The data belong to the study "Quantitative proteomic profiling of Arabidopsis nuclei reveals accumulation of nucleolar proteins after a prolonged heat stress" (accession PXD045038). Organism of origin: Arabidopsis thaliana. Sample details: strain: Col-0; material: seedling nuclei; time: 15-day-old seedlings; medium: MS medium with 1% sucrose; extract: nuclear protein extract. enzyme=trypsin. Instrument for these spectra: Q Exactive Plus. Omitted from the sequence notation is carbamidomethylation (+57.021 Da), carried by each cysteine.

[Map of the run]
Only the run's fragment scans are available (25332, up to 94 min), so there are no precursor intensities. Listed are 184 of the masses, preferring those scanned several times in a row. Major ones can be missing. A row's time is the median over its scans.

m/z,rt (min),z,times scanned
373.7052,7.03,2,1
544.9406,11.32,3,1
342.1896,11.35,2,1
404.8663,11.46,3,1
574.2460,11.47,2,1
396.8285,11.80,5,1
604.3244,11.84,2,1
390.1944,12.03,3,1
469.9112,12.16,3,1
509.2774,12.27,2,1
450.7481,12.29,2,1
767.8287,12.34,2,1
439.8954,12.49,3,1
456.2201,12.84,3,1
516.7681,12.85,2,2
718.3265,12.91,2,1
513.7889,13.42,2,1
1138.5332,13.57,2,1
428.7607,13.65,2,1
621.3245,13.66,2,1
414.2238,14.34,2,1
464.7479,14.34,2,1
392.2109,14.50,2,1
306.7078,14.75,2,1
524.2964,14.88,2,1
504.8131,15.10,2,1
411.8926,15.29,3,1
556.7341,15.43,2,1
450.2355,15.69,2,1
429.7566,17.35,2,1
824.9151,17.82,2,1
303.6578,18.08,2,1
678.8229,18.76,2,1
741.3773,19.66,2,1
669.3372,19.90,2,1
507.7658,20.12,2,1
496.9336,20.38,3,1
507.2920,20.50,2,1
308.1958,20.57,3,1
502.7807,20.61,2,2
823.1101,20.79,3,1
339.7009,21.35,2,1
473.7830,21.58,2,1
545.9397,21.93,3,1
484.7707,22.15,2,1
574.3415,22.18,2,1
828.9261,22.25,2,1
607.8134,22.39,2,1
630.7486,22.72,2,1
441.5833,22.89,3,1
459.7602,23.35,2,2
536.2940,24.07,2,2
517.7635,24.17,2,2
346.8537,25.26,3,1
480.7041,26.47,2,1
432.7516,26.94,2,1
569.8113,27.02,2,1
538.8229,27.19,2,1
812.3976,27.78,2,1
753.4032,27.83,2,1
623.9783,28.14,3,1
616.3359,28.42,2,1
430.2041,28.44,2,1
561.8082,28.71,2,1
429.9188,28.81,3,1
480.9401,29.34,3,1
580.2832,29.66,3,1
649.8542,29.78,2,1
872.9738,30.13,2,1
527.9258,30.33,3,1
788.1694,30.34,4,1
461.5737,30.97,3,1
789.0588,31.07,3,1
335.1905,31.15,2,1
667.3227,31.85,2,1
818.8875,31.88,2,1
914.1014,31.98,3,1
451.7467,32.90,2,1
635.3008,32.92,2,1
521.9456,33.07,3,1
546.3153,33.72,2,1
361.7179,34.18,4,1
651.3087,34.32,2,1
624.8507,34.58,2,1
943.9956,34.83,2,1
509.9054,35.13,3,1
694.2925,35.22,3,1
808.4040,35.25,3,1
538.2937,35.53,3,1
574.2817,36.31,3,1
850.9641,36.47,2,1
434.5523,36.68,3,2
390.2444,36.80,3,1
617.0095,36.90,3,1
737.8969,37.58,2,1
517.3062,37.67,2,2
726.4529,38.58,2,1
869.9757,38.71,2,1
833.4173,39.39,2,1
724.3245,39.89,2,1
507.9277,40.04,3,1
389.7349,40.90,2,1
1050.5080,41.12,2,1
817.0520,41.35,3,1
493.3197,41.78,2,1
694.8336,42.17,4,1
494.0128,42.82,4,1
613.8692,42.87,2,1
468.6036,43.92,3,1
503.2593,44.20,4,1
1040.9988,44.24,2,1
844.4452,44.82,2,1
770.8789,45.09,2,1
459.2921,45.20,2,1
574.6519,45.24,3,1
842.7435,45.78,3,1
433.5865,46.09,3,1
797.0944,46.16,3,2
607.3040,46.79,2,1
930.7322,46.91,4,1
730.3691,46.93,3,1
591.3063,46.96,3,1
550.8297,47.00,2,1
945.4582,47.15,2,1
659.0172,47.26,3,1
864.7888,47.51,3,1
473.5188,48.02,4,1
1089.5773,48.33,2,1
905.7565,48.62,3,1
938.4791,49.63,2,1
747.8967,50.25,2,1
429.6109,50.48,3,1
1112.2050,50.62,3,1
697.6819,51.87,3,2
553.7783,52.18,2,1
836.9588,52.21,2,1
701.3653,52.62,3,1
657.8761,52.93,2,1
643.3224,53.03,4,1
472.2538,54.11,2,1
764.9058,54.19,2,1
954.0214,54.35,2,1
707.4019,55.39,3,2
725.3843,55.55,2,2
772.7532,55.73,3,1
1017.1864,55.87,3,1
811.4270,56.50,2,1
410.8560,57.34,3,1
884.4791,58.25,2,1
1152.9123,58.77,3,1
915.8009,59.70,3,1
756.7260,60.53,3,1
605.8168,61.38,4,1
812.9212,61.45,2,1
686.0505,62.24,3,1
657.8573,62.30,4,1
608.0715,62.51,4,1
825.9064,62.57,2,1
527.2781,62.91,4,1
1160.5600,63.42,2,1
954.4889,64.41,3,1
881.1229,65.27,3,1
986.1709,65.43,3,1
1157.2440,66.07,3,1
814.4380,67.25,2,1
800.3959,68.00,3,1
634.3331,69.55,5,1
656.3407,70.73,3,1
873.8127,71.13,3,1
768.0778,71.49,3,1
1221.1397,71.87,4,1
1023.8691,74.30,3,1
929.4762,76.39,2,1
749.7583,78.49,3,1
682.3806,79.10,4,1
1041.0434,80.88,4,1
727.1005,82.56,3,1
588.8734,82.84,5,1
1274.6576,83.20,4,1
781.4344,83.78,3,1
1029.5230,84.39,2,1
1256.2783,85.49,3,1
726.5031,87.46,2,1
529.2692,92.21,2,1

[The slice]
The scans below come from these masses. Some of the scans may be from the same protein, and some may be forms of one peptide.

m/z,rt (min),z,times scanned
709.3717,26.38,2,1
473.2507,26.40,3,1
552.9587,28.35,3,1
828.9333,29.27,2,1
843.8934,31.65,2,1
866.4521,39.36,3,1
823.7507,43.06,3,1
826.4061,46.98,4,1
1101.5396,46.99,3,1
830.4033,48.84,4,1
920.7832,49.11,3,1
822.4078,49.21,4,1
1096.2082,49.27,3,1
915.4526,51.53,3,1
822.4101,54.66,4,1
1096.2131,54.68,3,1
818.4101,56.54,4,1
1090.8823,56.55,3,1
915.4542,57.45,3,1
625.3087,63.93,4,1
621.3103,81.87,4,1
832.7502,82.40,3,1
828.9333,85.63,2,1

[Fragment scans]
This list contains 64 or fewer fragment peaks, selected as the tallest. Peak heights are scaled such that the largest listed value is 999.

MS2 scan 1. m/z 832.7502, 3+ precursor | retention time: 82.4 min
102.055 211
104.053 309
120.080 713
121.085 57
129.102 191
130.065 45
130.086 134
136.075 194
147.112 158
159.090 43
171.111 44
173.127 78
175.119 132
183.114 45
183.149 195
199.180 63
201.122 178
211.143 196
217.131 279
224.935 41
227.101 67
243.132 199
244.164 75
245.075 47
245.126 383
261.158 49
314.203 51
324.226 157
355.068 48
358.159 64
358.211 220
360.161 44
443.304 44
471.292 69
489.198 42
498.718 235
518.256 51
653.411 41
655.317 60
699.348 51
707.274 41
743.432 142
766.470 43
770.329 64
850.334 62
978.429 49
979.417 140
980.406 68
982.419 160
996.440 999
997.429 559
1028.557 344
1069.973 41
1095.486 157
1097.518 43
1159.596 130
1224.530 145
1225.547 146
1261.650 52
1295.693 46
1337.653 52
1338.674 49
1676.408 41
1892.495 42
Marked peaks:
mz,ion
147.112,y1
518.256,y4
655.317,y5
770.329,y6
996.440,y8
498.718,y8^2
1095.486,y9
1224.530,y10
1337.653,y11
245.126,b2
358.211,b3
471.292,b4
1028.557,b9
1159.596,b10
129.102,y1-H2O
130.086,y1-NH3
978.429,y8-H2O
979.417,y8-NH3
653.411,b6-H2O
766.470,b7-H2O
217.131,a2
173.127,internal IS-CO
183.149,internal PI-CO
201.122,internal IS
211.143,internal PI
227.101,internal PE
243.132,internal LE
245.075,internal ED
314.203,internal IIS
324.226,internal PII
358.159,internal LED
489.198,internal LEDM
102.055,E immonium
104.053,M immonium
120.080,F immonium
121.085,F immonium M+1
Proposed peptide: FPIISILEDMLEVPEDHNNE[Methyl]K
Confidence: 85%
Protein: 17.6 kDa class II heat shock protein (HSP17.6, P29830)

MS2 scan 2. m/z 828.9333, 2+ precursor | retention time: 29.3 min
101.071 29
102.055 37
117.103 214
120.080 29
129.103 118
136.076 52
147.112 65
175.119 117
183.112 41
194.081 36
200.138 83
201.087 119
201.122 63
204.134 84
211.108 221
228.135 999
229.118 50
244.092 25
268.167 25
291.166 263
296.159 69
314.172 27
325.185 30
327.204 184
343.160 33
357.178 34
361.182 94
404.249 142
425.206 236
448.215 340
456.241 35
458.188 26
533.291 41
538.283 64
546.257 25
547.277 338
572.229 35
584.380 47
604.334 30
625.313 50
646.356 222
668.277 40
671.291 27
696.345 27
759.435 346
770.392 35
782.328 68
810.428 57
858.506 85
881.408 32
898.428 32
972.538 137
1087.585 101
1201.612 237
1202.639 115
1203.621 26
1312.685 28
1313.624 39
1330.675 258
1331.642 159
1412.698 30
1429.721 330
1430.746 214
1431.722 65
Marked peaks:
mz,ion
175.119,y1
361.182,y3
448.215,y4
547.277,y5
646.356,y6
759.435,y7
858.506,y8
972.538,y9
1087.585,y10
1201.612,y11
1330.675,y12
1429.721,y13
228.135,b2
327.204,b3
456.241,b4
898.428,b8
1313.624,y12-NH3
1412.698,y13-NH3
770.392,y14-H2O^2
211.108,b2-NH3
668.277,b6-NH3
782.328,b7-NH3
881.408,b8-NH3
200.138,a2
201.122,internal VE-CO
229.118,internal VE
244.092,internal EN
343.160,internal VEN
357.178,internal QVE
458.188,internal VEND
101.071,Q immonium
102.055,E immonium
Proposed peptide: VQVENDNVLVVSGER
Confidence: 99%
Protein: 17.6 kDa class II heat shock protein (HSP17.6, P29830)

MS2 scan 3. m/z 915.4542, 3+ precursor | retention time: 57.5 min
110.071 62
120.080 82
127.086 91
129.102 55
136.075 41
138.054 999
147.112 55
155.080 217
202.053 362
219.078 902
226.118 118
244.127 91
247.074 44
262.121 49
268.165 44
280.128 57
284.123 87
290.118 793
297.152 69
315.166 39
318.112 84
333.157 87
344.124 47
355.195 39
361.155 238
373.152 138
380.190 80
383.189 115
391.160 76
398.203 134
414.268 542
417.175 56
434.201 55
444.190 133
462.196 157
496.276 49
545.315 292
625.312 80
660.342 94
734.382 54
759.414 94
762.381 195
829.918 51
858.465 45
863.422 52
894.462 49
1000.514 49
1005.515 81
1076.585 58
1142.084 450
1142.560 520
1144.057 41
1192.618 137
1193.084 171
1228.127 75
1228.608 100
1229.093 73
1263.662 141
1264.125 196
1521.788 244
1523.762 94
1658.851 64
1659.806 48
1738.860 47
Marked peaks:
mz,ion
147.112,y1
414.268,y4
545.315,y5
660.342,y6
759.414,y7
858.465,y8
1076.585,y10
1521.788,y14
1658.851,y15
829.918,y15^2
1000.514,y18^2
1142.084,y21^2
1192.618,y22^2
1228.127,y23^2
1263.662,y24^2
219.078,b2
290.118,b3
361.155,b4
462.196,b5
129.102,y1-H2O
155.080,b2-CH4SO
226.118,b3-CH4SO
398.203,b5-CH4SO
444.190,b5-H2O
262.121,a3
247.074,internal DM
268.165,internal PGI
284.123,internal PAD
496.276,internal PADVI
110.071,H immonium
120.080,F immonium
136.075,Y immonium
Proposed peptide: AM[Oxidation]AATPADVIEHPNAYAFVVDMPGIK
Confidence: 99%
Protein: 17.6 kDa class II heat shock protein (HSP17.6, P29830)

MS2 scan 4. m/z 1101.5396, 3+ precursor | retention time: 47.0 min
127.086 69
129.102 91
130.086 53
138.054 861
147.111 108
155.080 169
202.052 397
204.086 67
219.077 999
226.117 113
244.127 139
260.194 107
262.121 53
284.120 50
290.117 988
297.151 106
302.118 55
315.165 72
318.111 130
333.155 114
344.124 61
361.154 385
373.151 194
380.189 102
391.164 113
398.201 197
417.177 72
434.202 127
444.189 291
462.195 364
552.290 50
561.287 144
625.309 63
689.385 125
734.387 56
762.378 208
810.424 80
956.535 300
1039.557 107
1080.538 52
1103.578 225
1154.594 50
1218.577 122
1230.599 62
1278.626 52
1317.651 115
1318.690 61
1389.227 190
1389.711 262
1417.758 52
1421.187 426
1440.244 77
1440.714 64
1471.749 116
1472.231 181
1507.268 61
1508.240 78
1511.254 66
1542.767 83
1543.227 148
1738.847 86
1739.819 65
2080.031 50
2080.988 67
Against scan 3, the neutral mass is about 558.26 Da heavier. The peaks in common include scan 3's b2, b3, b4, b5 and y1. Shifted by that mass, divided by the ion's charge: scan 3's y5 to 1103.578 (y10 here), y7 to 1317.651 (y12 here), y14 to 2080.031 (y19 here), y21^2 to 1421.187 (y26^2 here), y22^2 to 1471.749 (y27^2 here).
Marked peaks:
mz,ion
147.111,y1
260.194,y2
561.287,y5
689.385,y6
956.535,y9
1103.578,y10
552.290,y10^2
1317.651,y12
2080.031,y19
1421.187,y26^2
1471.749,y27^2
1507.268,y28^2
1542.767,y29^2
219.077,b2
290.117,b3
361.154,b4
462.195,b5
1739.819,b17
129.102,y1-H2O
130.086,y1-NH3
244.127,y4-NH3^2
1154.594,y11-CH4SO
155.080,b2-CH4SO
226.117,b3-CH4SO
398.201,b5-CH4SO
444.189,b5-H2O
262.121,a3
434.202,a5
284.120,internal PAD
302.118,internal M[Oxidation]PG
380.189,internal IEH
391.164,internal M[Oxidation]AAT
Proposed peptide: AM[Oxidation]AATPADVIEHPNAYAFVVDM[Oxidation]PGIKGDEIK
Confidence: 90%
Protein: 17.6 kDa class II heat shock protein (HSP17.6, P29830)

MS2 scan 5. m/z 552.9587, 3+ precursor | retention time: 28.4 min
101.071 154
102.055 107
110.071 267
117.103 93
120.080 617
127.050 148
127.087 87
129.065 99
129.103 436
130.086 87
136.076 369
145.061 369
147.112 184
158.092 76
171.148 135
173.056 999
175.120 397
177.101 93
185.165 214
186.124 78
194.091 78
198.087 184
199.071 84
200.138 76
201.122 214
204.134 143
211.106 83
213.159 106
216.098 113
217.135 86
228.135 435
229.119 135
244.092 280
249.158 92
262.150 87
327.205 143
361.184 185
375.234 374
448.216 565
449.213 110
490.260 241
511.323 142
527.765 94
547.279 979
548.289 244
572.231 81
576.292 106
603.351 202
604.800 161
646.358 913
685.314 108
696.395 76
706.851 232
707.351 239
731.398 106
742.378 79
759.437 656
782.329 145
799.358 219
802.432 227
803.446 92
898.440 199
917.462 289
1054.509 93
Same neutral mass as scan 2, at another charge. Recurring here: scan 2's b3, b8, y1, y3, y4, y5, y6 and y7.
Marked peaks:
mz,ion
175.120,y1
361.184,y3
448.216,y4
547.279,y5
646.358,y6
759.437,y7
228.135,b2
327.205,b3
685.314,b6
799.358,b7
898.440,b8
158.092,y1-NH3
216.098,y4-NH3^2
706.851,y13-NH3^2
211.106,b2-NH3
782.329,b7-NH3
200.138,a2
101.071,Q immonium
102.055,E immonium
707.351,y13-NH3^2 M+1
Proposed peptide: VQVENDNVLVVSGER
Confidence: 99%
Protein: 17.6 kDa class II heat shock protein (HSP17.6, P29830)
Looks chimeric with: DGAGFGPHDAQLDLSR, 3+, precursor 552.60. Ions: b2 173.056, b3 244.092, y2 262.150, y3 375.234, y4 490.260, y5 603.351

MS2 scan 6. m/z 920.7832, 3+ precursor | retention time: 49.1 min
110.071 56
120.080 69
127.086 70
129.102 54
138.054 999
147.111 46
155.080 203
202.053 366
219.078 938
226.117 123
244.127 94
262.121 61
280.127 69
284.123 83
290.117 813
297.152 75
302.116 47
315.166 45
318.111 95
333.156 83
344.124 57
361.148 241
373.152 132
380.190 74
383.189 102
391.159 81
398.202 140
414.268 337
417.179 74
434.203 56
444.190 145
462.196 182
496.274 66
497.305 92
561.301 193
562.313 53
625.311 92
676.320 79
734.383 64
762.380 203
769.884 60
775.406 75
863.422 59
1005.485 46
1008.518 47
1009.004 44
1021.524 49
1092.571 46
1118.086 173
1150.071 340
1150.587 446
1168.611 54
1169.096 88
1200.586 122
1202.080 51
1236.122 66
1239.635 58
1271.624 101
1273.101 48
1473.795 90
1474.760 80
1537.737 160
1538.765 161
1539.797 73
Against scan 3, this peptide measures about 15.99 Da heavier. Shared peaks include scan 3's b2, b3, b4, b5, y1 and y4. Shifted by that mass, divided by the ion's charge: scan 3's y5 to 561.301, y6 to 676.320, y7 to 775.406, y10 to 1092.571, y18^2 to 1008.518.
Marked peaks:
mz,ion
147.111,y1
414.268,y4
561.301,y5
676.320,y6
775.406,y7
1021.524,y9
1092.571,y10
1537.737,y14
1008.518,y18^2
1150.071,y21^2
1200.586,y22^2
1236.122,y23^2
1271.624,y24^2
219.078,b2
290.117,b3
361.148,b4
462.196,b5
129.102,y1-H2O
497.305,y5-CH4SO
155.080,b2-CH4SO
226.117,b3-CH4SO
297.152,b4-CH4SO
398.202,b5-CH4SO
444.190,b5-H2O
262.121,a3
333.156,a4
434.203,a5
244.127,internal AAT
284.123,internal PAD
302.116,internal M[Oxidation]PG
380.190,internal IEH
383.189,internal PADV
391.159,internal M[Oxidation]AAT
496.274,internal PADVI
625.311,internal PADVIE
110.071,H immonium
120.080,F immonium
Proposed peptide: AM[Oxidation]AATPADVIEHPNAYAFVVDM[Oxidation]PGIK
Confidence: 90%
Protein: 17.6 kDa class II heat shock protein (HSP17.6, P29830)

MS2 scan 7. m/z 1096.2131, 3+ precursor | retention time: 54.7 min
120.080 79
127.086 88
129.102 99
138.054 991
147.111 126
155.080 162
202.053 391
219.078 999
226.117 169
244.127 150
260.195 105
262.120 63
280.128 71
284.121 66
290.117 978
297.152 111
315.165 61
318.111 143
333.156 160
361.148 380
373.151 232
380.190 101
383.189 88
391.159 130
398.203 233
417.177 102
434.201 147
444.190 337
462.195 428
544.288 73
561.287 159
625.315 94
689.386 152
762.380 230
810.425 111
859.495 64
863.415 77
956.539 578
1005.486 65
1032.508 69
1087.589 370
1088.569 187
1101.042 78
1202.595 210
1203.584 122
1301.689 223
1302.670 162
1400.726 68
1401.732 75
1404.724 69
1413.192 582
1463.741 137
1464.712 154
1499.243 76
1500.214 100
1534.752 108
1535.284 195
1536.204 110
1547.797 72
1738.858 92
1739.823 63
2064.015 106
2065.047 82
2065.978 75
Against scan 4, the neutral mass is about 15.98 Da lighter. Recurring here: that scan's b4, b5, b17, y1, y2, y5, y6 and y9. Shifted by that mass, divided by the ion's charge: that scan's y10 to 1087.589, y10^2 to 544.288, y12 to 1301.689, y19 to 2064.015, y26^2 to 1413.192.
Marked peaks:
mz,ion
147.111,y1
260.195,y2
561.287,y5
689.386,y6
859.495,y8
956.539,y9
1087.589,y10
544.288,y10^2
1202.595,y11
1301.689,y12
1400.726,y13
1547.797,y14
2064.015,y19
1032.508,y19^2
1101.042,y20^2
1413.192,y26^2
1463.741,y27^2
1499.243,y28^2
1534.752,y29^2
219.078,b2
290.117,b3
361.148,b4
462.195,b5
1739.823,b17
129.102,y1-H2O
244.127,y4-NH3^2
1404.724,y26-NH3^2
155.080,b2-CH4SO
226.117,b3-CH4SO
297.152,b4-CH4SO
398.203,b5-CH4SO
444.190,b5-H2O
262.120,a3
333.156,a4
434.201,a5
284.121,internal PAD
380.190,internal IEH
383.189,internal PADV
391.159,internal M[Oxidation]AAT
625.315,internal PADVIE
120.080,F immonium
1401.732,y13 M+1
Proposed peptide: AM[Oxidation]AATPADVIEHPNAYAFVVDMPGIKGDEIK
Confidence: 99%
Protein: 17.6 kDa class II heat shock protein (HSP17.6, P29830)

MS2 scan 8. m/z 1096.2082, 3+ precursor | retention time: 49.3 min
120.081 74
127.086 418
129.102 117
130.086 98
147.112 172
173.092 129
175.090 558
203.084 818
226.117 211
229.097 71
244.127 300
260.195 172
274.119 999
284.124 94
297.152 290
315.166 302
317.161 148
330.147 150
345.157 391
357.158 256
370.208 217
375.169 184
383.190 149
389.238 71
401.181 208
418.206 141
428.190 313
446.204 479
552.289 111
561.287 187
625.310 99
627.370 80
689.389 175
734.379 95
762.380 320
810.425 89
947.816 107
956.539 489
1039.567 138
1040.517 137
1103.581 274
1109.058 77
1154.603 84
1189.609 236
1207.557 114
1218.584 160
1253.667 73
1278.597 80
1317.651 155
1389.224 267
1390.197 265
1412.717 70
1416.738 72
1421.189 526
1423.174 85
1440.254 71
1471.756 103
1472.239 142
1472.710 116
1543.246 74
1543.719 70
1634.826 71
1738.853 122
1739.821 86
The same precursor as scan 7, but 5 min earlier. A modification may sit on another residue here, which would move the fragments between the two sites. The peaks in common include that scan's y1, y2, y5, y6 and y9.
Marked peaks:
mz,ion
147.112,y1
260.195,y2
389.238,y3
561.287,y5
689.389,y6
956.539,y9
1103.581,y10
552.289,y10^2
1218.584,y11
1317.651,y12
1416.738,y13
1634.826,y15
1040.517,y19^2
1109.058,y20^2
1421.189,y26^2
1471.756,y27^2
203.084,b2
274.119,b3
345.157,b4
446.204,b5
1207.557,b12
129.102,y1-H2O
130.086,y1-NH3
244.127,y4-NH3^2
1039.567,y10-CH4SO
1154.603,y11-CH4SO
1253.667,y12-CH4SO
1412.717,y26-NH3^2
428.190,b5-H2O
1472.710,b15-NH3
175.090,a2
317.161,a4
418.206,a5
173.092,internal AT
284.124,internal PAD
375.169,internal MAAT
383.190,internal PADV
120.081,F immonium
Proposed peptide: AMAATPADVIEHPNAYAFVVDM[Oxidation]PGIKGDEIK
Confidence: 99%
Protein: 17.6 kDa class II heat shock protein (HSP17.6, P29830)

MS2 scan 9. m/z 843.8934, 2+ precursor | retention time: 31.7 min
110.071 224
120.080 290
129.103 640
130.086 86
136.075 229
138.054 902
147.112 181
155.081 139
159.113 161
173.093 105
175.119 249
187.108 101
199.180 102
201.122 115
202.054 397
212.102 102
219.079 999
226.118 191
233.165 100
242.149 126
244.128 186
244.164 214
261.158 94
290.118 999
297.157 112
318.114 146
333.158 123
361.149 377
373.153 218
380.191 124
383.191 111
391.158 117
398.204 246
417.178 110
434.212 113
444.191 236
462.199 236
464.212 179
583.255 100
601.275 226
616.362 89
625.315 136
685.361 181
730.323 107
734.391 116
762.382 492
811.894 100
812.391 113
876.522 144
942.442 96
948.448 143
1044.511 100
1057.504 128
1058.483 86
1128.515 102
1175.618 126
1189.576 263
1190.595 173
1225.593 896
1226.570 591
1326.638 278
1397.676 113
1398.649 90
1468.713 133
Compared with scan 3, the neutral mass is about 1057.57 Da lighter. Recurring here: that scan's b2, b3, b4 and b5. Moved by the same mass: scan 3's y14 to 464.212 (y4 here), y15 to 601.275 (y5 here).
Marked peaks:
mz,ion
464.212,y4
601.275,y5
730.323,y6
1057.504,y9
1128.515,y10
1225.593,y11
1326.638,y12
1397.676,y13
1468.713,y14
219.079,b2
290.118,b3
361.149,b4
462.199,b5
155.081,b2-CH4SO
226.118,b3-CH4SO
297.157,b4-CH4SO
398.204,b5-CH4SO
444.191,b5-H2O
333.158,a4
434.212,a5
811.894,precursor-CH4SO^2
244.128,internal AAT
383.191,internal PADV
110.071,H immonium
136.075,Y immonium
812.391,precursor-CH4SO^2 M+1
Proposed peptide: AM[Oxidation]AATPADVIEHPNAY
Confidence: 99%
Protein: 17.6 kDa class II heat shock protein (HSP17.6, P29830)

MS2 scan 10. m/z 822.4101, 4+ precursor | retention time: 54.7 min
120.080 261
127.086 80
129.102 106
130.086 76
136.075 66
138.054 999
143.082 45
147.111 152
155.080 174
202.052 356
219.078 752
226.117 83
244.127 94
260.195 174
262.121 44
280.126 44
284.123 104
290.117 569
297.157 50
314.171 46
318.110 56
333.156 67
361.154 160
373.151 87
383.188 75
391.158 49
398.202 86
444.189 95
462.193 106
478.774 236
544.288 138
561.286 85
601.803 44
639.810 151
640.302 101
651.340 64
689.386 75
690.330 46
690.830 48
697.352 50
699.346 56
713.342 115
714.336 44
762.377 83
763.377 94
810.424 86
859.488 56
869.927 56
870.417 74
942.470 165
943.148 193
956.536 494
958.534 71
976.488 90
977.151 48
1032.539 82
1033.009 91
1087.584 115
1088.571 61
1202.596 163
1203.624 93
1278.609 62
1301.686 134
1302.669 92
The same neutral mass as scan 7, in a different charge state and at about the same time. The peaks in common include scan 7's y5, y6, y8, y9, y10, y10^2, y11 and y12.
Marked peaks:
mz,ion
147.111,y1
260.195,y2
561.286,y5
689.386,y6
859.488,y8
956.536,y9
478.774,y9^2
1087.584,y10
544.288,y10^2
1202.596,y11
601.803,y11^2
1301.686,y12
651.340,y12^2
1032.539,y19^2
942.470,y26^3
219.078,b2
290.117,b3
361.154,b4
462.193,b5
870.417,b17^2
129.102,y1-H2O
130.086,y1-NH3
244.127,y4-NH3^2
155.080,b2-CH4SO
226.117,b3-CH4SO
297.157,b4-CH4SO
398.202,b5-CH4SO
444.189,b5-H2O
262.121,a3
333.156,a4
143.082,internal AA
284.123,internal PAD
314.171,internal VVD
383.188,internal PADV
120.080,F immonium
136.075,Y immonium
Proposed peptide: AM[Oxidation]AATPADVIEHPNAYAFVVDMPGIKGDEIK
Confidence: 99%
Protein: 17.6 kDa class II heat shock protein (HSP17.6, P29830)

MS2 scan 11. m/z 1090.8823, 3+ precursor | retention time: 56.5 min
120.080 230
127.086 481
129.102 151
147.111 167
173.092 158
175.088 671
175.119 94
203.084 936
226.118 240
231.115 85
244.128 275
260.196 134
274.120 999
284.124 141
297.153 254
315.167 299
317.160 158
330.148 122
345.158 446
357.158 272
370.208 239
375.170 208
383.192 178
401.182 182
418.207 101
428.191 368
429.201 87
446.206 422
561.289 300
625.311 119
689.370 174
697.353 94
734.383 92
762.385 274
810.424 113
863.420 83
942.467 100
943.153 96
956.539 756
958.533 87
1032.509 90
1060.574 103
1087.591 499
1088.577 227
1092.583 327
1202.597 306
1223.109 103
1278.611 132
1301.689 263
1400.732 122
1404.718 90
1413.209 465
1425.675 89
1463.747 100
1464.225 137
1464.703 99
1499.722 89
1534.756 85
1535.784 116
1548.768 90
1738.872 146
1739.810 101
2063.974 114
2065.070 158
Compared with scan 8, this peptide measures about 15.98 Da lighter. The peaks in common include scan 8's b2, b3, b4, b5, y1, y2, y5 and y9. Shifted by that mass, divided by the ion's charge: that scan's y10 to 1087.591, y11 to 1202.597, y12 to 1301.689, y13 to 1400.732, y19^2 to 1032.509.
Marked peaks:
mz,ion
147.111,y1
260.196,y2
561.289,y5
689.370,y6
956.539,y9
1087.591,y10
1202.597,y11
1301.689,y12
1400.732,y13
1032.509,y19^2
1413.209,y26^2
1463.747,y27^2
1534.756,y29^2
203.084,b2
274.120,b3
345.158,b4
446.206,b5
129.102,y1-H2O
244.128,y4-NH3^2
1404.718,y26-NH3^2
428.191,b5-H2O
175.088,a2
317.160,a4
418.207,a5
173.092,internal AT
284.124,internal PAD
375.170,internal MAAT
383.192,internal PADV
120.080,F immonium
Proposed peptide: AMAATPADVIEHPNAYAFVVDMPGIKGDEIK
Confidence: 90%
Protein: 17.6 kDa class II heat shock protein (HSP17.6, P29830)

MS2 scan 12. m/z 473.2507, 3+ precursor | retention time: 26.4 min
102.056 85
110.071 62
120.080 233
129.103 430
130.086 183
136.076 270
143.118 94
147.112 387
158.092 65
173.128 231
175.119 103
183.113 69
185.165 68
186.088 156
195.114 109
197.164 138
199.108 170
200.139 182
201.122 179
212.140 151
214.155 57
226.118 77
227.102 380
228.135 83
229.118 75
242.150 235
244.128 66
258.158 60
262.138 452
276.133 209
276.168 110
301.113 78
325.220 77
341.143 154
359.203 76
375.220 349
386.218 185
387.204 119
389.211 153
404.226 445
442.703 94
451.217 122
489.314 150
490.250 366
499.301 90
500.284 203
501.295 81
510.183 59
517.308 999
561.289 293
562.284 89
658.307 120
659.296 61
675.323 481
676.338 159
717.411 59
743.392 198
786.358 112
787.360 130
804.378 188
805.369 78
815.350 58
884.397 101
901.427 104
Marked peaks:
mz,ion
147.112,y1
262.138,y2
375.220,y3
490.250,y4
561.289,y5
675.323,y6
804.378,y7
901.427,y8
451.217,y8^2
276.168,b2
404.226,b3
517.308,b4
743.392,b6
129.103,y1-H2O
130.086,y1-NH3
244.128,y2-H2O
658.307,y6-NH3
786.358,y7-H2O
787.360,y7-NH3
884.397,y8-NH3
442.703,y8-NH3^2
258.158,b2-H2O
386.218,b3-H2O
387.204,b3-NH3
499.301,b4-H2O
500.284,b4-NH3
489.314,a4
158.092,internal NA-CO
186.088,internal NA
199.108,internal PE-CO
201.122,internal DL-CO
214.155,internal QL-CO
227.102,internal PE
229.118,internal DL
242.150,internal QL
276.133,internal FQ
301.113,internal NAD
341.143,internal PEN
102.056,E immonium
120.080,F immonium
Proposed peptide: KFQLPENADLDK
Confidence: 99%
Protein: 17.6 kDa class II heat shock protein (HSP17.6, P29830)

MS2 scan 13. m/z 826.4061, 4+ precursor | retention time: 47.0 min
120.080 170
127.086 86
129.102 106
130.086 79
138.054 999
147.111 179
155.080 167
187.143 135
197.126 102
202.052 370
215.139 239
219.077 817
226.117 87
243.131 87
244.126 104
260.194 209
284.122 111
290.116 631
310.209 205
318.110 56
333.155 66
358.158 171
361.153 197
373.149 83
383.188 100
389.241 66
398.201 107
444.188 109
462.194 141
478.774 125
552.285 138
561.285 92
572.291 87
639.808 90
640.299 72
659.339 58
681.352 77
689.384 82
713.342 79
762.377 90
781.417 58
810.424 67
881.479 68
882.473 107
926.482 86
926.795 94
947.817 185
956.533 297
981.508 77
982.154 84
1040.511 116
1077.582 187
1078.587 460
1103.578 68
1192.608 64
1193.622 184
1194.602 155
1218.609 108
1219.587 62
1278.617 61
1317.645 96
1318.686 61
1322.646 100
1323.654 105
The same neutral mass as scan 4, at another charge and at about the same time. The peaks in common include that scan's b5, y1, y2, y5, y6, y9, y10 and y10^2.
Marked peaks:
mz,ion
147.111,y1
260.194,y2
389.241,y3
561.285,y5
689.384,y6
956.533,y9
478.774,y9^2
1103.578,y10
552.285,y10^2
1218.609,y11
659.339,y12^2
1040.511,y19^2
947.817,y26^3
981.508,y27^3
219.077,b2
290.116,b3
361.153,b4
462.194,b5
129.102,y1-H2O
130.086,y1-NH3
244.126,y4-NH3^2
926.482,y17-NH3^2
155.080,b2-CH4SO
226.117,b3-CH4SO
398.201,b5-CH4SO
444.188,b5-H2O
284.122,internal PAD
358.158,internal DEI
120.080,F immonium
Proposed peptide: AM[Oxidation]AATPADVIEHPNAYAFVVDM[Oxidation]PGIKGDEIK
Confidence: 90%
Protein: 17.6 kDa class II heat shock protein (HSP17.6, P29830)

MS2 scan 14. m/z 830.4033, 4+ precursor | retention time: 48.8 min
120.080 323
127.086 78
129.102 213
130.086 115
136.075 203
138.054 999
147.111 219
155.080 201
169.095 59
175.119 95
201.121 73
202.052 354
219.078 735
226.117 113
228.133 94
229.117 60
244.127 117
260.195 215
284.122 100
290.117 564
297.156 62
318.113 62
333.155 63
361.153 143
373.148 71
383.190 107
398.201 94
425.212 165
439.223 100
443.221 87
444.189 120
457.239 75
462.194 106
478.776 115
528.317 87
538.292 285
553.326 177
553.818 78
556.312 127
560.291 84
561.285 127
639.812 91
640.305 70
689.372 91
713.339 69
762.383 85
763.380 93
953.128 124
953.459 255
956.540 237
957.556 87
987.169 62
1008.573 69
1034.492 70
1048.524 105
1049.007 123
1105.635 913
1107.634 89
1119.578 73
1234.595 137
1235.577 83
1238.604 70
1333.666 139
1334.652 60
Marked peaks:
mz,ion
147.111,y1
260.195,y2
561.285,y5
689.372,y6
956.540,y9
478.776,y9^2
1119.578,y10
560.291,y10^2
1234.595,y11
1333.666,y12
1048.524,y19^2
953.128,y26^3
219.078,b2
290.117,b3
361.153,b4
462.194,b5
129.102,y1-H2O
130.086,y1-NH3
244.127,y4-NH3^2
155.080,b2-CH4SO
226.117,b3-CH4SO
297.156,b4-CH4SO
398.201,b5-CH4SO
444.189,b5-H2O
1034.492,b20-NH3^2
284.122,internal PAD
318.113,internal M[Dioxidation]PG
383.190,internal PADV
120.080,F immonium
136.075,Y immonium
953.459,y26^3 M+1
Proposed peptide: AM[Oxidation]AATPADVIEHPNAYAFVVDM[Dioxidation]PGIKGDEIK
Confidence: 40%
Protein: 17.6 kDa class II heat shock protein (HSP17.6, P29830), if the peptide is right

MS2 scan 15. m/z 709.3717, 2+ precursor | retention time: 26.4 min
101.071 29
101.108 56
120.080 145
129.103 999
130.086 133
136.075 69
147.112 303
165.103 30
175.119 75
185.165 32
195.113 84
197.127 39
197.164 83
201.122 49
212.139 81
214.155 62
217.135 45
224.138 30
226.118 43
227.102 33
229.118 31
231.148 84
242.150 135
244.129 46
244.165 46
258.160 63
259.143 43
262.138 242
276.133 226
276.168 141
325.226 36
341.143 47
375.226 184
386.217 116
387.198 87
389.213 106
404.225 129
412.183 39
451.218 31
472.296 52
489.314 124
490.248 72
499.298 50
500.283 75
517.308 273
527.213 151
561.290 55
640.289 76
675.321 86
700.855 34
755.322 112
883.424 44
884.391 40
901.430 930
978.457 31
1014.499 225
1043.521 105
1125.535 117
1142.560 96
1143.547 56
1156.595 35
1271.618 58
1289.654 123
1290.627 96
Same neutral mass as scan 12, at another charge and at about the same time. Recurring here: that scan's y1, y2, y3, y4, y5, y6, y8 and y8^2.
Marked peaks:
mz,ion
147.112,y1
262.138,y2
375.226,y3
490.248,y4
561.290,y5
675.321,y6
901.430,y8
451.218,y8^2
1014.499,y9
1142.560,y10
1289.654,y11
276.168,b2
404.225,b3
517.308,b4
1043.521,b9
1156.595,b10
1271.618,b11
129.103,y1-H2O
130.086,y1-NH3
244.129,y2-H2O
883.424,y8-H2O
884.391,y8-NH3
1125.535,y10-NH3
258.160,b2-H2O
259.143,b2-NH3
386.217,b3-H2O
387.198,b3-NH3
499.298,b4-H2O
500.283,b4-NH3
101.108,a1
489.314,a4
700.855,precursor-NH3^2
201.122,internal DL-CO
214.155,internal QL-CO
227.102,internal PE
229.118,internal DL
242.150,internal QL
276.133,internal FQ
341.143,internal PEN
389.213,internal FQL
412.183,internal PENA
640.289,internal PENADL
101.071,Q immonium
120.080,F immonium
Proposed peptide: KFQLPENADLDK
Confidence: 99%
Protein: 17.6 kDa class II heat shock protein (HSP17.6, P29830)

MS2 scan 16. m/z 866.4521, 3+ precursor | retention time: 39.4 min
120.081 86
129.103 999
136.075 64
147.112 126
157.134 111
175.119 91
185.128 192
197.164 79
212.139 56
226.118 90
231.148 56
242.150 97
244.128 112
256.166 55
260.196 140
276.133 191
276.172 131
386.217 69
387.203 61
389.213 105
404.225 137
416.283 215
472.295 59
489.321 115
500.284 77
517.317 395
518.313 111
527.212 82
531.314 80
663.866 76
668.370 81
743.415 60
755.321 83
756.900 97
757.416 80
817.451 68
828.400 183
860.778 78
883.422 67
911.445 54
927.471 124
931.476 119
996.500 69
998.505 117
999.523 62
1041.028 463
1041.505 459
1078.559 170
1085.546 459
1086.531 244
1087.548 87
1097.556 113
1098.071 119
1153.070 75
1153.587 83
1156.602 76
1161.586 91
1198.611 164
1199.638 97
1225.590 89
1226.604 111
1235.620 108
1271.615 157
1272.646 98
Relative to scan 12, this peptide measures about 1179.60 Da heavier. Recurring here: that scan's b2, b3, b4 and y1. Shifted by that mass, divided by the ion's charge: that scan's y8^2 to 1041.028 (y19^2 here).
Marked peaks:
mz,ion
147.112,y1
260.196,y2
416.283,y4
531.314,y5
668.370,y6
828.400,y7
927.471,y8
998.505,y9
1085.546,y10
1198.611,y11
663.866,y12^2
1041.028,y19^2
1097.556,y20^2
1161.586,y21^2
276.172,b2
404.225,b3
517.317,b4
743.415,b6
1156.602,b10
1271.615,b11
756.900,b13^2
129.103,y1-H2O
1153.070,y21-NH3^2
1226.604,y22-NH3^2
386.217,b3-H2O
387.203,b3-NH3
500.284,b4-NH3
911.445,b8-NH3
860.778,precursor-NH3^3
242.150,internal QL
244.128,internal DK
276.133,internal FQ
120.081,F immonium
Proposed peptide: KFQLPENADLDKISAVCHDGVLK
Confidence: 99%
Protein: 17.6 kDa class II heat shock protein (HSP17.6, P29830)

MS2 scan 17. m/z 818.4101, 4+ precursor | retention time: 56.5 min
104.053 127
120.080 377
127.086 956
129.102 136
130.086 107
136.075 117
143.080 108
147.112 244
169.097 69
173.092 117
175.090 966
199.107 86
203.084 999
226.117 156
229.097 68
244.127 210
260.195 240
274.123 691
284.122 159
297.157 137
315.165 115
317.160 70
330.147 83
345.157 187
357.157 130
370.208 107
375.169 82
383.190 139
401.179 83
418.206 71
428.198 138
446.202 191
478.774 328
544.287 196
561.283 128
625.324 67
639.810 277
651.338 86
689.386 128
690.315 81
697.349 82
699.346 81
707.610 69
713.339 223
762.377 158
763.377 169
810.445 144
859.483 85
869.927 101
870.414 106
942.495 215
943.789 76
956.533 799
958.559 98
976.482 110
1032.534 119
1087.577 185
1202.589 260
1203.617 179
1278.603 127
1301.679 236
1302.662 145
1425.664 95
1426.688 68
The same neutral mass as scan 11, at another charge and at about the same time. Recurring here: that scan's y1, y2, y5, y6, y9, y10, y11 and y12.
Marked peaks:
mz,ion
147.112,y1
260.195,y2
561.283,y5
689.386,y6
859.483,y8
956.533,y9
478.774,y9^2
1087.577,y10
544.287,y10^2
1202.589,y11
1301.679,y12
651.338,y12^2
1032.534,y19^2
203.084,b2
274.123,b3
345.157,b4
446.202,b5
129.102,y1-H2O
130.086,y1-NH3
244.127,y4-NH3^2
428.198,b5-H2O
976.482,b19-H2O^2
175.090,a2
317.160,a4
418.206,a5
143.080,internal AA
169.097,internal PA
173.092,internal AT
199.107,internal TP
229.097,internal MP
284.122,internal PAD
375.169,internal MAAT
383.190,internal PADV
104.053,M immonium
120.080,F immonium
136.075,Y immonium
Proposed peptide: AMAATPADVIEHPNAYAFVVDMPGIKGDEIK
Confidence: 90%
Protein: 17.6 kDa class II heat shock protein (HSP17.6, P29830)

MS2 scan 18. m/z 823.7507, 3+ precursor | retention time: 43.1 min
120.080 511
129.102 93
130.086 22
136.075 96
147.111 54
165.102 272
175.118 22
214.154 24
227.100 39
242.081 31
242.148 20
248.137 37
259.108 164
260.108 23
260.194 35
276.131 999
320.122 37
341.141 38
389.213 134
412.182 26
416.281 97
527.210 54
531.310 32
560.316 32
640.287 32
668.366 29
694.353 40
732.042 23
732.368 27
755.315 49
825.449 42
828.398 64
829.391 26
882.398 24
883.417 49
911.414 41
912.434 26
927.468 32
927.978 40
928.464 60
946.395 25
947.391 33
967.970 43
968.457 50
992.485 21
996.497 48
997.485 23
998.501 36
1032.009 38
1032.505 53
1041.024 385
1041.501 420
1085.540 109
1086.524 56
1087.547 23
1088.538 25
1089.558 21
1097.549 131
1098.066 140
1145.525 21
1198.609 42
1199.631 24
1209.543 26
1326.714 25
Compared with scan 16, this peptide measures about 128.10 Da lighter. Shared peaks include that scan's y6, y7, y8, y9, y10, y11, y19^2 and y20^2. Moved by the same mass: scan 16's b4 to 389.213 (b3 here).
Marked peaks:
mz,ion
147.111,y1
260.194,y2
416.281,y4
531.310,y5
668.366,y6
828.398,y7
927.468,y8
998.501,y9
1085.540,y10
1198.609,y11
1326.714,y12
927.978,y17^2
992.485,y18^2
1041.024,y19^2
1097.549,y20^2
732.042,y20^3
276.131,b2
389.213,b3
129.102,y1-H2O
130.086,y1-NH3
1032.009,y19-H2O^2
1032.505,y19-NH3^2
1088.538,y20-H2O^2
259.108,b2-NH3
248.137,a2
214.154,internal QL-CO
227.100,internal PE
242.148,internal QL
341.141,internal PEN
412.182,internal PENA
640.287,internal PENADL
120.080,F immonium
Proposed peptide: FQLPENADLDKISAVCHDGVLK
Confidence: 99%
Protein: 17.6 kDa class II heat shock protein (HSP17.6, P29830)

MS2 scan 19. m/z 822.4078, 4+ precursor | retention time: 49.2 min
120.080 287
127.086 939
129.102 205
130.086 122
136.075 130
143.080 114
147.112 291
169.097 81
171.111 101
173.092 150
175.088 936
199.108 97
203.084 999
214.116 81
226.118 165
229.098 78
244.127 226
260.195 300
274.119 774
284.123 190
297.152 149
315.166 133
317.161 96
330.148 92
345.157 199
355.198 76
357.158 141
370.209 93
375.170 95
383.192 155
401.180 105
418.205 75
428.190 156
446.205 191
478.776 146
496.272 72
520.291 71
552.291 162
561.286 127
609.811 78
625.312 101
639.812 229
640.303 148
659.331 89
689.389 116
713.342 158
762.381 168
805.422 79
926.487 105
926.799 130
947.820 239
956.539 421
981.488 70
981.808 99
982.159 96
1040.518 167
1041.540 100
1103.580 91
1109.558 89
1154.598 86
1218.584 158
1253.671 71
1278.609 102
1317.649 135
Same neutral mass as scan 8, at another charge and at about the same time. Shared peaks include that scan's y5, y6, y9, y10, y10^2, y11, y12 and y19^2.
Marked peaks:
mz,ion
147.112,y1
260.195,y2
561.286,y5
689.389,y6
956.539,y9
478.776,y9^2
1103.580,y10
552.291,y10^2
1218.584,y11
609.811,y11^2
1317.649,y12
659.331,y12^2
1040.518,y19^2
947.820,y26^3
981.488,y27^3
203.084,b2
274.119,b3
345.157,b4
446.205,b5
129.102,y1-H2O
130.086,y1-NH3
244.127,y4-NH3^2
520.291,y10-CH4SO^2
1154.598,y11-CH4SO
1253.671,y12-CH4SO
428.190,b5-H2O
175.088,a2
317.161,a4
143.080,internal AA
169.097,internal PA
171.111,internal GI
173.092,internal AT
199.108,internal TP
284.123,internal PAD
375.170,internal MAAT
383.192,internal PADV
496.272,internal PADVI
625.312,internal PADVIE
120.080,F immonium
136.075,Y immonium
Proposed peptide: AMAATPADVIEHPNAYAFVVDM[Oxidation]PGIKGDEIK
Confidence: 90%
Protein: 17.6 kDa class II heat shock protein (HSP17.6, P29830)

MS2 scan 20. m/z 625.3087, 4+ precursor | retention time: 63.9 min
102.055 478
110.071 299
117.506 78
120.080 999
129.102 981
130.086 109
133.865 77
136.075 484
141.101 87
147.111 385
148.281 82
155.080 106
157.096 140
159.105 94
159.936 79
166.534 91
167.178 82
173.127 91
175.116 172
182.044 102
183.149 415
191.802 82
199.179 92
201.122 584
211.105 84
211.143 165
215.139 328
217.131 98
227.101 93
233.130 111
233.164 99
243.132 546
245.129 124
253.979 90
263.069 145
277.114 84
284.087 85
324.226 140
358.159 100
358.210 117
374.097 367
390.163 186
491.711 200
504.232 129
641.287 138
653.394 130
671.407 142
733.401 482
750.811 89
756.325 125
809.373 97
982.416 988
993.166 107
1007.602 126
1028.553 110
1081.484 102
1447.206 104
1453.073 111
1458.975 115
Compared with scan 1, this peptide measures about 1.98 Da heavier. Shared peaks include scan 1's b2, b3, b9 and y1.
Marked peaks:
mz,ion
147.111,y1
504.232,y4
756.325,y6
982.416,y8
491.711,y8^2
1081.484,y9
245.129,b2
358.210,b3
671.407,b6
1028.553,b9
129.102,y1-H2O
130.086,y1-NH3
653.394,b6-H2O
217.131,a2
324.226,internal PII
358.159,internal LED
102.055,E immonium
110.071,H immonium
120.080,F immonium
Proposed peptide: FPIISILEDM[Oxidation]LEVPEDHNNEK
Confidence: 90%
Protein: 17.6 kDa class II heat shock protein (HSP17.6, P29830)

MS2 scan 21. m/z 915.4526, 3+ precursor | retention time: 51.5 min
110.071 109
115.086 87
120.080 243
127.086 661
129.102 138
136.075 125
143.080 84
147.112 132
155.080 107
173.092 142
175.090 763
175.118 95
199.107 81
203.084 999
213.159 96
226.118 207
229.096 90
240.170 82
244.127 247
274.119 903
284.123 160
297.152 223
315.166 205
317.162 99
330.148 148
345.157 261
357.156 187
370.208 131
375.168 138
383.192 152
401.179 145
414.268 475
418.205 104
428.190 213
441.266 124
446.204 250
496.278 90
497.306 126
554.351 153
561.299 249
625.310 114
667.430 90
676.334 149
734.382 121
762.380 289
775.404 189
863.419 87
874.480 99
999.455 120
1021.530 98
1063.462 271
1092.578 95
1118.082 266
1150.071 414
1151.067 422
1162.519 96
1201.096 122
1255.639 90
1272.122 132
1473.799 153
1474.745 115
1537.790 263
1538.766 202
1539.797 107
Relative to scan 6, the neutral mass is about 15.99 Da lighter. Recurring here: scan 6's y1, y4, y5, y6, y7, y9, y10 and y21^2. Moved by the same mass: that scan's b2 to 203.084, b3 to 274.119, b4 to 345.157, b5 to 446.204.
Marked peaks:
mz,ion
147.112,y1
414.268,y4
561.299,y5
676.334,y6
775.404,y7
874.480,y8
1021.530,y9
1092.578,y10
1255.639,y11
1537.790,y14
1150.071,y21^2
203.084,b2
274.119,b3
345.157,b4
446.204,b5
129.102,y1-H2O
497.306,y5-CH4SO
428.190,b5-H2O
175.090,a2
317.162,a4
115.086,internal AA-CO
127.086,internal PG-CO
143.080,internal AA
155.080,internal PG
173.092,internal AT
199.107,internal TP
213.159,internal VI
226.118,internal AAT-H2O
244.127,internal AAT
284.123,internal PAD
375.168,internal MAAT
383.192,internal PADV
496.278,internal PADVI
110.071,H immonium
120.080,F immonium
136.075,Y immonium
Proposed peptide: AMAATPADVIEHPNAYAFVVDM[Oxidation]PGIK
Confidence: 99%
Protein: 17.6 kDa class II heat shock protein (HSP17.6, P29830)

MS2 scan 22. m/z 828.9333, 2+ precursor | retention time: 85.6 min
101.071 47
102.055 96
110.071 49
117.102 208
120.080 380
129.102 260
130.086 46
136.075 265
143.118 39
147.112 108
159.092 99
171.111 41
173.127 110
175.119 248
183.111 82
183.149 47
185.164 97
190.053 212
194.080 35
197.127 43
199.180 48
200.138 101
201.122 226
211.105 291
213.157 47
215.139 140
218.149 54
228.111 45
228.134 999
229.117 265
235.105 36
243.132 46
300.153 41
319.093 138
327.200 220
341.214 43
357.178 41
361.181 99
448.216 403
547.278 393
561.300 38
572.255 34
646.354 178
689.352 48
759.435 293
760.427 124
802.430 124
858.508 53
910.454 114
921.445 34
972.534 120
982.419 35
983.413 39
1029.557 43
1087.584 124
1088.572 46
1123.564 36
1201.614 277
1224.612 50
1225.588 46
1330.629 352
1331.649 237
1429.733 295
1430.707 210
The same precursor as scan 2, but 56 min later. The peaks in common include that scan's y5, y6, y7, y8, y9, y10, y11 and y13.
Marked peaks:
mz,ion
175.119,y1
361.181,y3
448.216,y4
547.278,y5
646.354,y6
759.435,y7
858.508,y8
972.534,y9
1087.584,y10
1201.614,y11
1429.733,y13
228.134,b2
327.200,b3
211.105,b2-NH3
200.138,a2
201.122,internal VE-CO
229.117,internal VE
357.178,internal QVE
101.071,Q immonium
102.055,E immonium
Proposed peptide: VQVENDNVLVVSGER
Confidence: 99%
Protein: 17.6 kDa class II heat shock protein (HSP17.6, P29830)

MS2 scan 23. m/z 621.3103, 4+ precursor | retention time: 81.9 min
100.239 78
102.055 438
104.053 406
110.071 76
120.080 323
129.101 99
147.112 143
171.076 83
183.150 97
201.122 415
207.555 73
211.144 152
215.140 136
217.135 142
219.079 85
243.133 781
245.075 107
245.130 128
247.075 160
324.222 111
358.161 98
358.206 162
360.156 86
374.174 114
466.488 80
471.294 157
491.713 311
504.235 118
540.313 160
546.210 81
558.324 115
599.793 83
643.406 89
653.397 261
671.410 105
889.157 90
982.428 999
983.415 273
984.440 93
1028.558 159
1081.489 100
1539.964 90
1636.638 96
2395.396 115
Against scan 1, this peptide measures about 14.02 Da lighter. Recurring here: scan 1's b2, b3, b4, b9 and y1. Moved by the same mass, divided by the ion's charge: that scan's y4 to 504.235, y8 to 982.428, y8^2 to 491.713, y9 to 1081.489.
Marked peaks:
mz,ion
147.112,y1
504.235,y4
982.428,y8
491.713,y8^2
1081.489,y9
245.130,b2
358.206,b3
471.294,b4
558.324,b5
671.410,b6
1028.558,b9
129.101,y1-H2O
540.313,b5-H2O
653.397,b6-H2O
217.135,a2
183.150,internal PI-CO
201.122,internal IS
211.144,internal PI
215.140,internal LE-CO
219.079,internal DM-CO
243.133,internal LE
245.075,internal ED
247.075,internal DM
358.161,internal LED
360.156,internal DML
374.174,internal MLE
102.055,E immonium
104.053,M immonium
110.071,H immonium
120.080,F immonium
Proposed peptide: FPIISILEDMLEVPEDHNNEK
Confidence: 99%
Protein: 17.6 kDa class II heat shock protein (HSP17.6, P29830)

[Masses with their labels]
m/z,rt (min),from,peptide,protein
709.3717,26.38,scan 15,KFQLPENADLDK,HSP17.6
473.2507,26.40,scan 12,KFQLPENADLDK,HSP17.6
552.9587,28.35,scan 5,VQVENDNVLVVSGER,HSP17.6
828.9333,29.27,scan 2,VQVENDNVLVVSGER,HSP17.6
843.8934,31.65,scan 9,AM[Oxidation]AATPADVIEHPNAY,HSP17.6
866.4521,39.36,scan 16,KFQLPENADLDKISAVCHDGVLK,HSP17.6
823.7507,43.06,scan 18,FQLPENADLDKISAVCHDGVLK,HSP17.6
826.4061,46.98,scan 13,AM[Oxidation]AATPADVIEHPNAYAFVVDM[Oxidation]PGIKGDEIK,HSP17.6
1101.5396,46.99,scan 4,AM[Oxidation]AATPADVIEHPNAYAFVVDM[Oxidation]PGIKGDEIK,HSP17.6
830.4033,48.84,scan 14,AM[Oxidation]AATPADVIEHPNAYAFVVDM[Dioxidation]PGIKGDEIK (only a guess),"HSP17.6, if the peptide is right"
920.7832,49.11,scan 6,AM[Oxidation]AATPADVIEHPNAYAFVVDM[Oxidation]PGIK,HSP17.6
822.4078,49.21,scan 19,AMAATPADVIEHPNAYAFVVDM[Oxidation]PGIKGDEIK,HSP17.6
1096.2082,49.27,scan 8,AMAATPADVIEHPNAYAFVVDM[Oxidation]PGIKGDEIK,HSP17.6
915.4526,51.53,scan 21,AMAATPADVIEHPNAYAFVVDM[Oxidation]PGIK,HSP17.6
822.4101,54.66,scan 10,AM[Oxidation]AATPADVIEHPNAYAFVVDMPGIKGDEIK,HSP17.6
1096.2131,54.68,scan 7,AM[Oxidation]AATPADVIEHPNAYAFVVDMPGIKGDEIK,HSP17.6
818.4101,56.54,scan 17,AMAATPADVIEHPNAYAFVVDMPGIKGDEIK,HSP17.6
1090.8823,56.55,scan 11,AMAATPADVIEHPNAYAFVVDMPGIKGDEIK,HSP17.6
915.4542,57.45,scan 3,AM[Oxidation]AATPADVIEHPNAYAFVVDMPGIK,HSP17.6
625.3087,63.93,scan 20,FPIISILEDM[Oxidation]LEVPEDHNNEK,HSP17.6
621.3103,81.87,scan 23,FPIISILEDMLEVPEDHNNEK,HSP17.6
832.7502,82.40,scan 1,FPIISILEDMLEVPEDHNNE[Methyl]K,HSP17.6
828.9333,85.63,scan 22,VQVENDNVLVVSGER,HSP17.6

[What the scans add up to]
- Scans 1, 2, 3, 4, 5, 6, 7, 8, 9, 10, 11, 12, 13, 15, 16, 17, 18, 19, 20, 21, 22 and 23: 8 peptides of 17.6 kDa class II heat shock protein (HSP17.6, P29830). These scans cover residues 6-26, 41-86 and 111-133 of its 155 residues. Scan 14 may belong here too.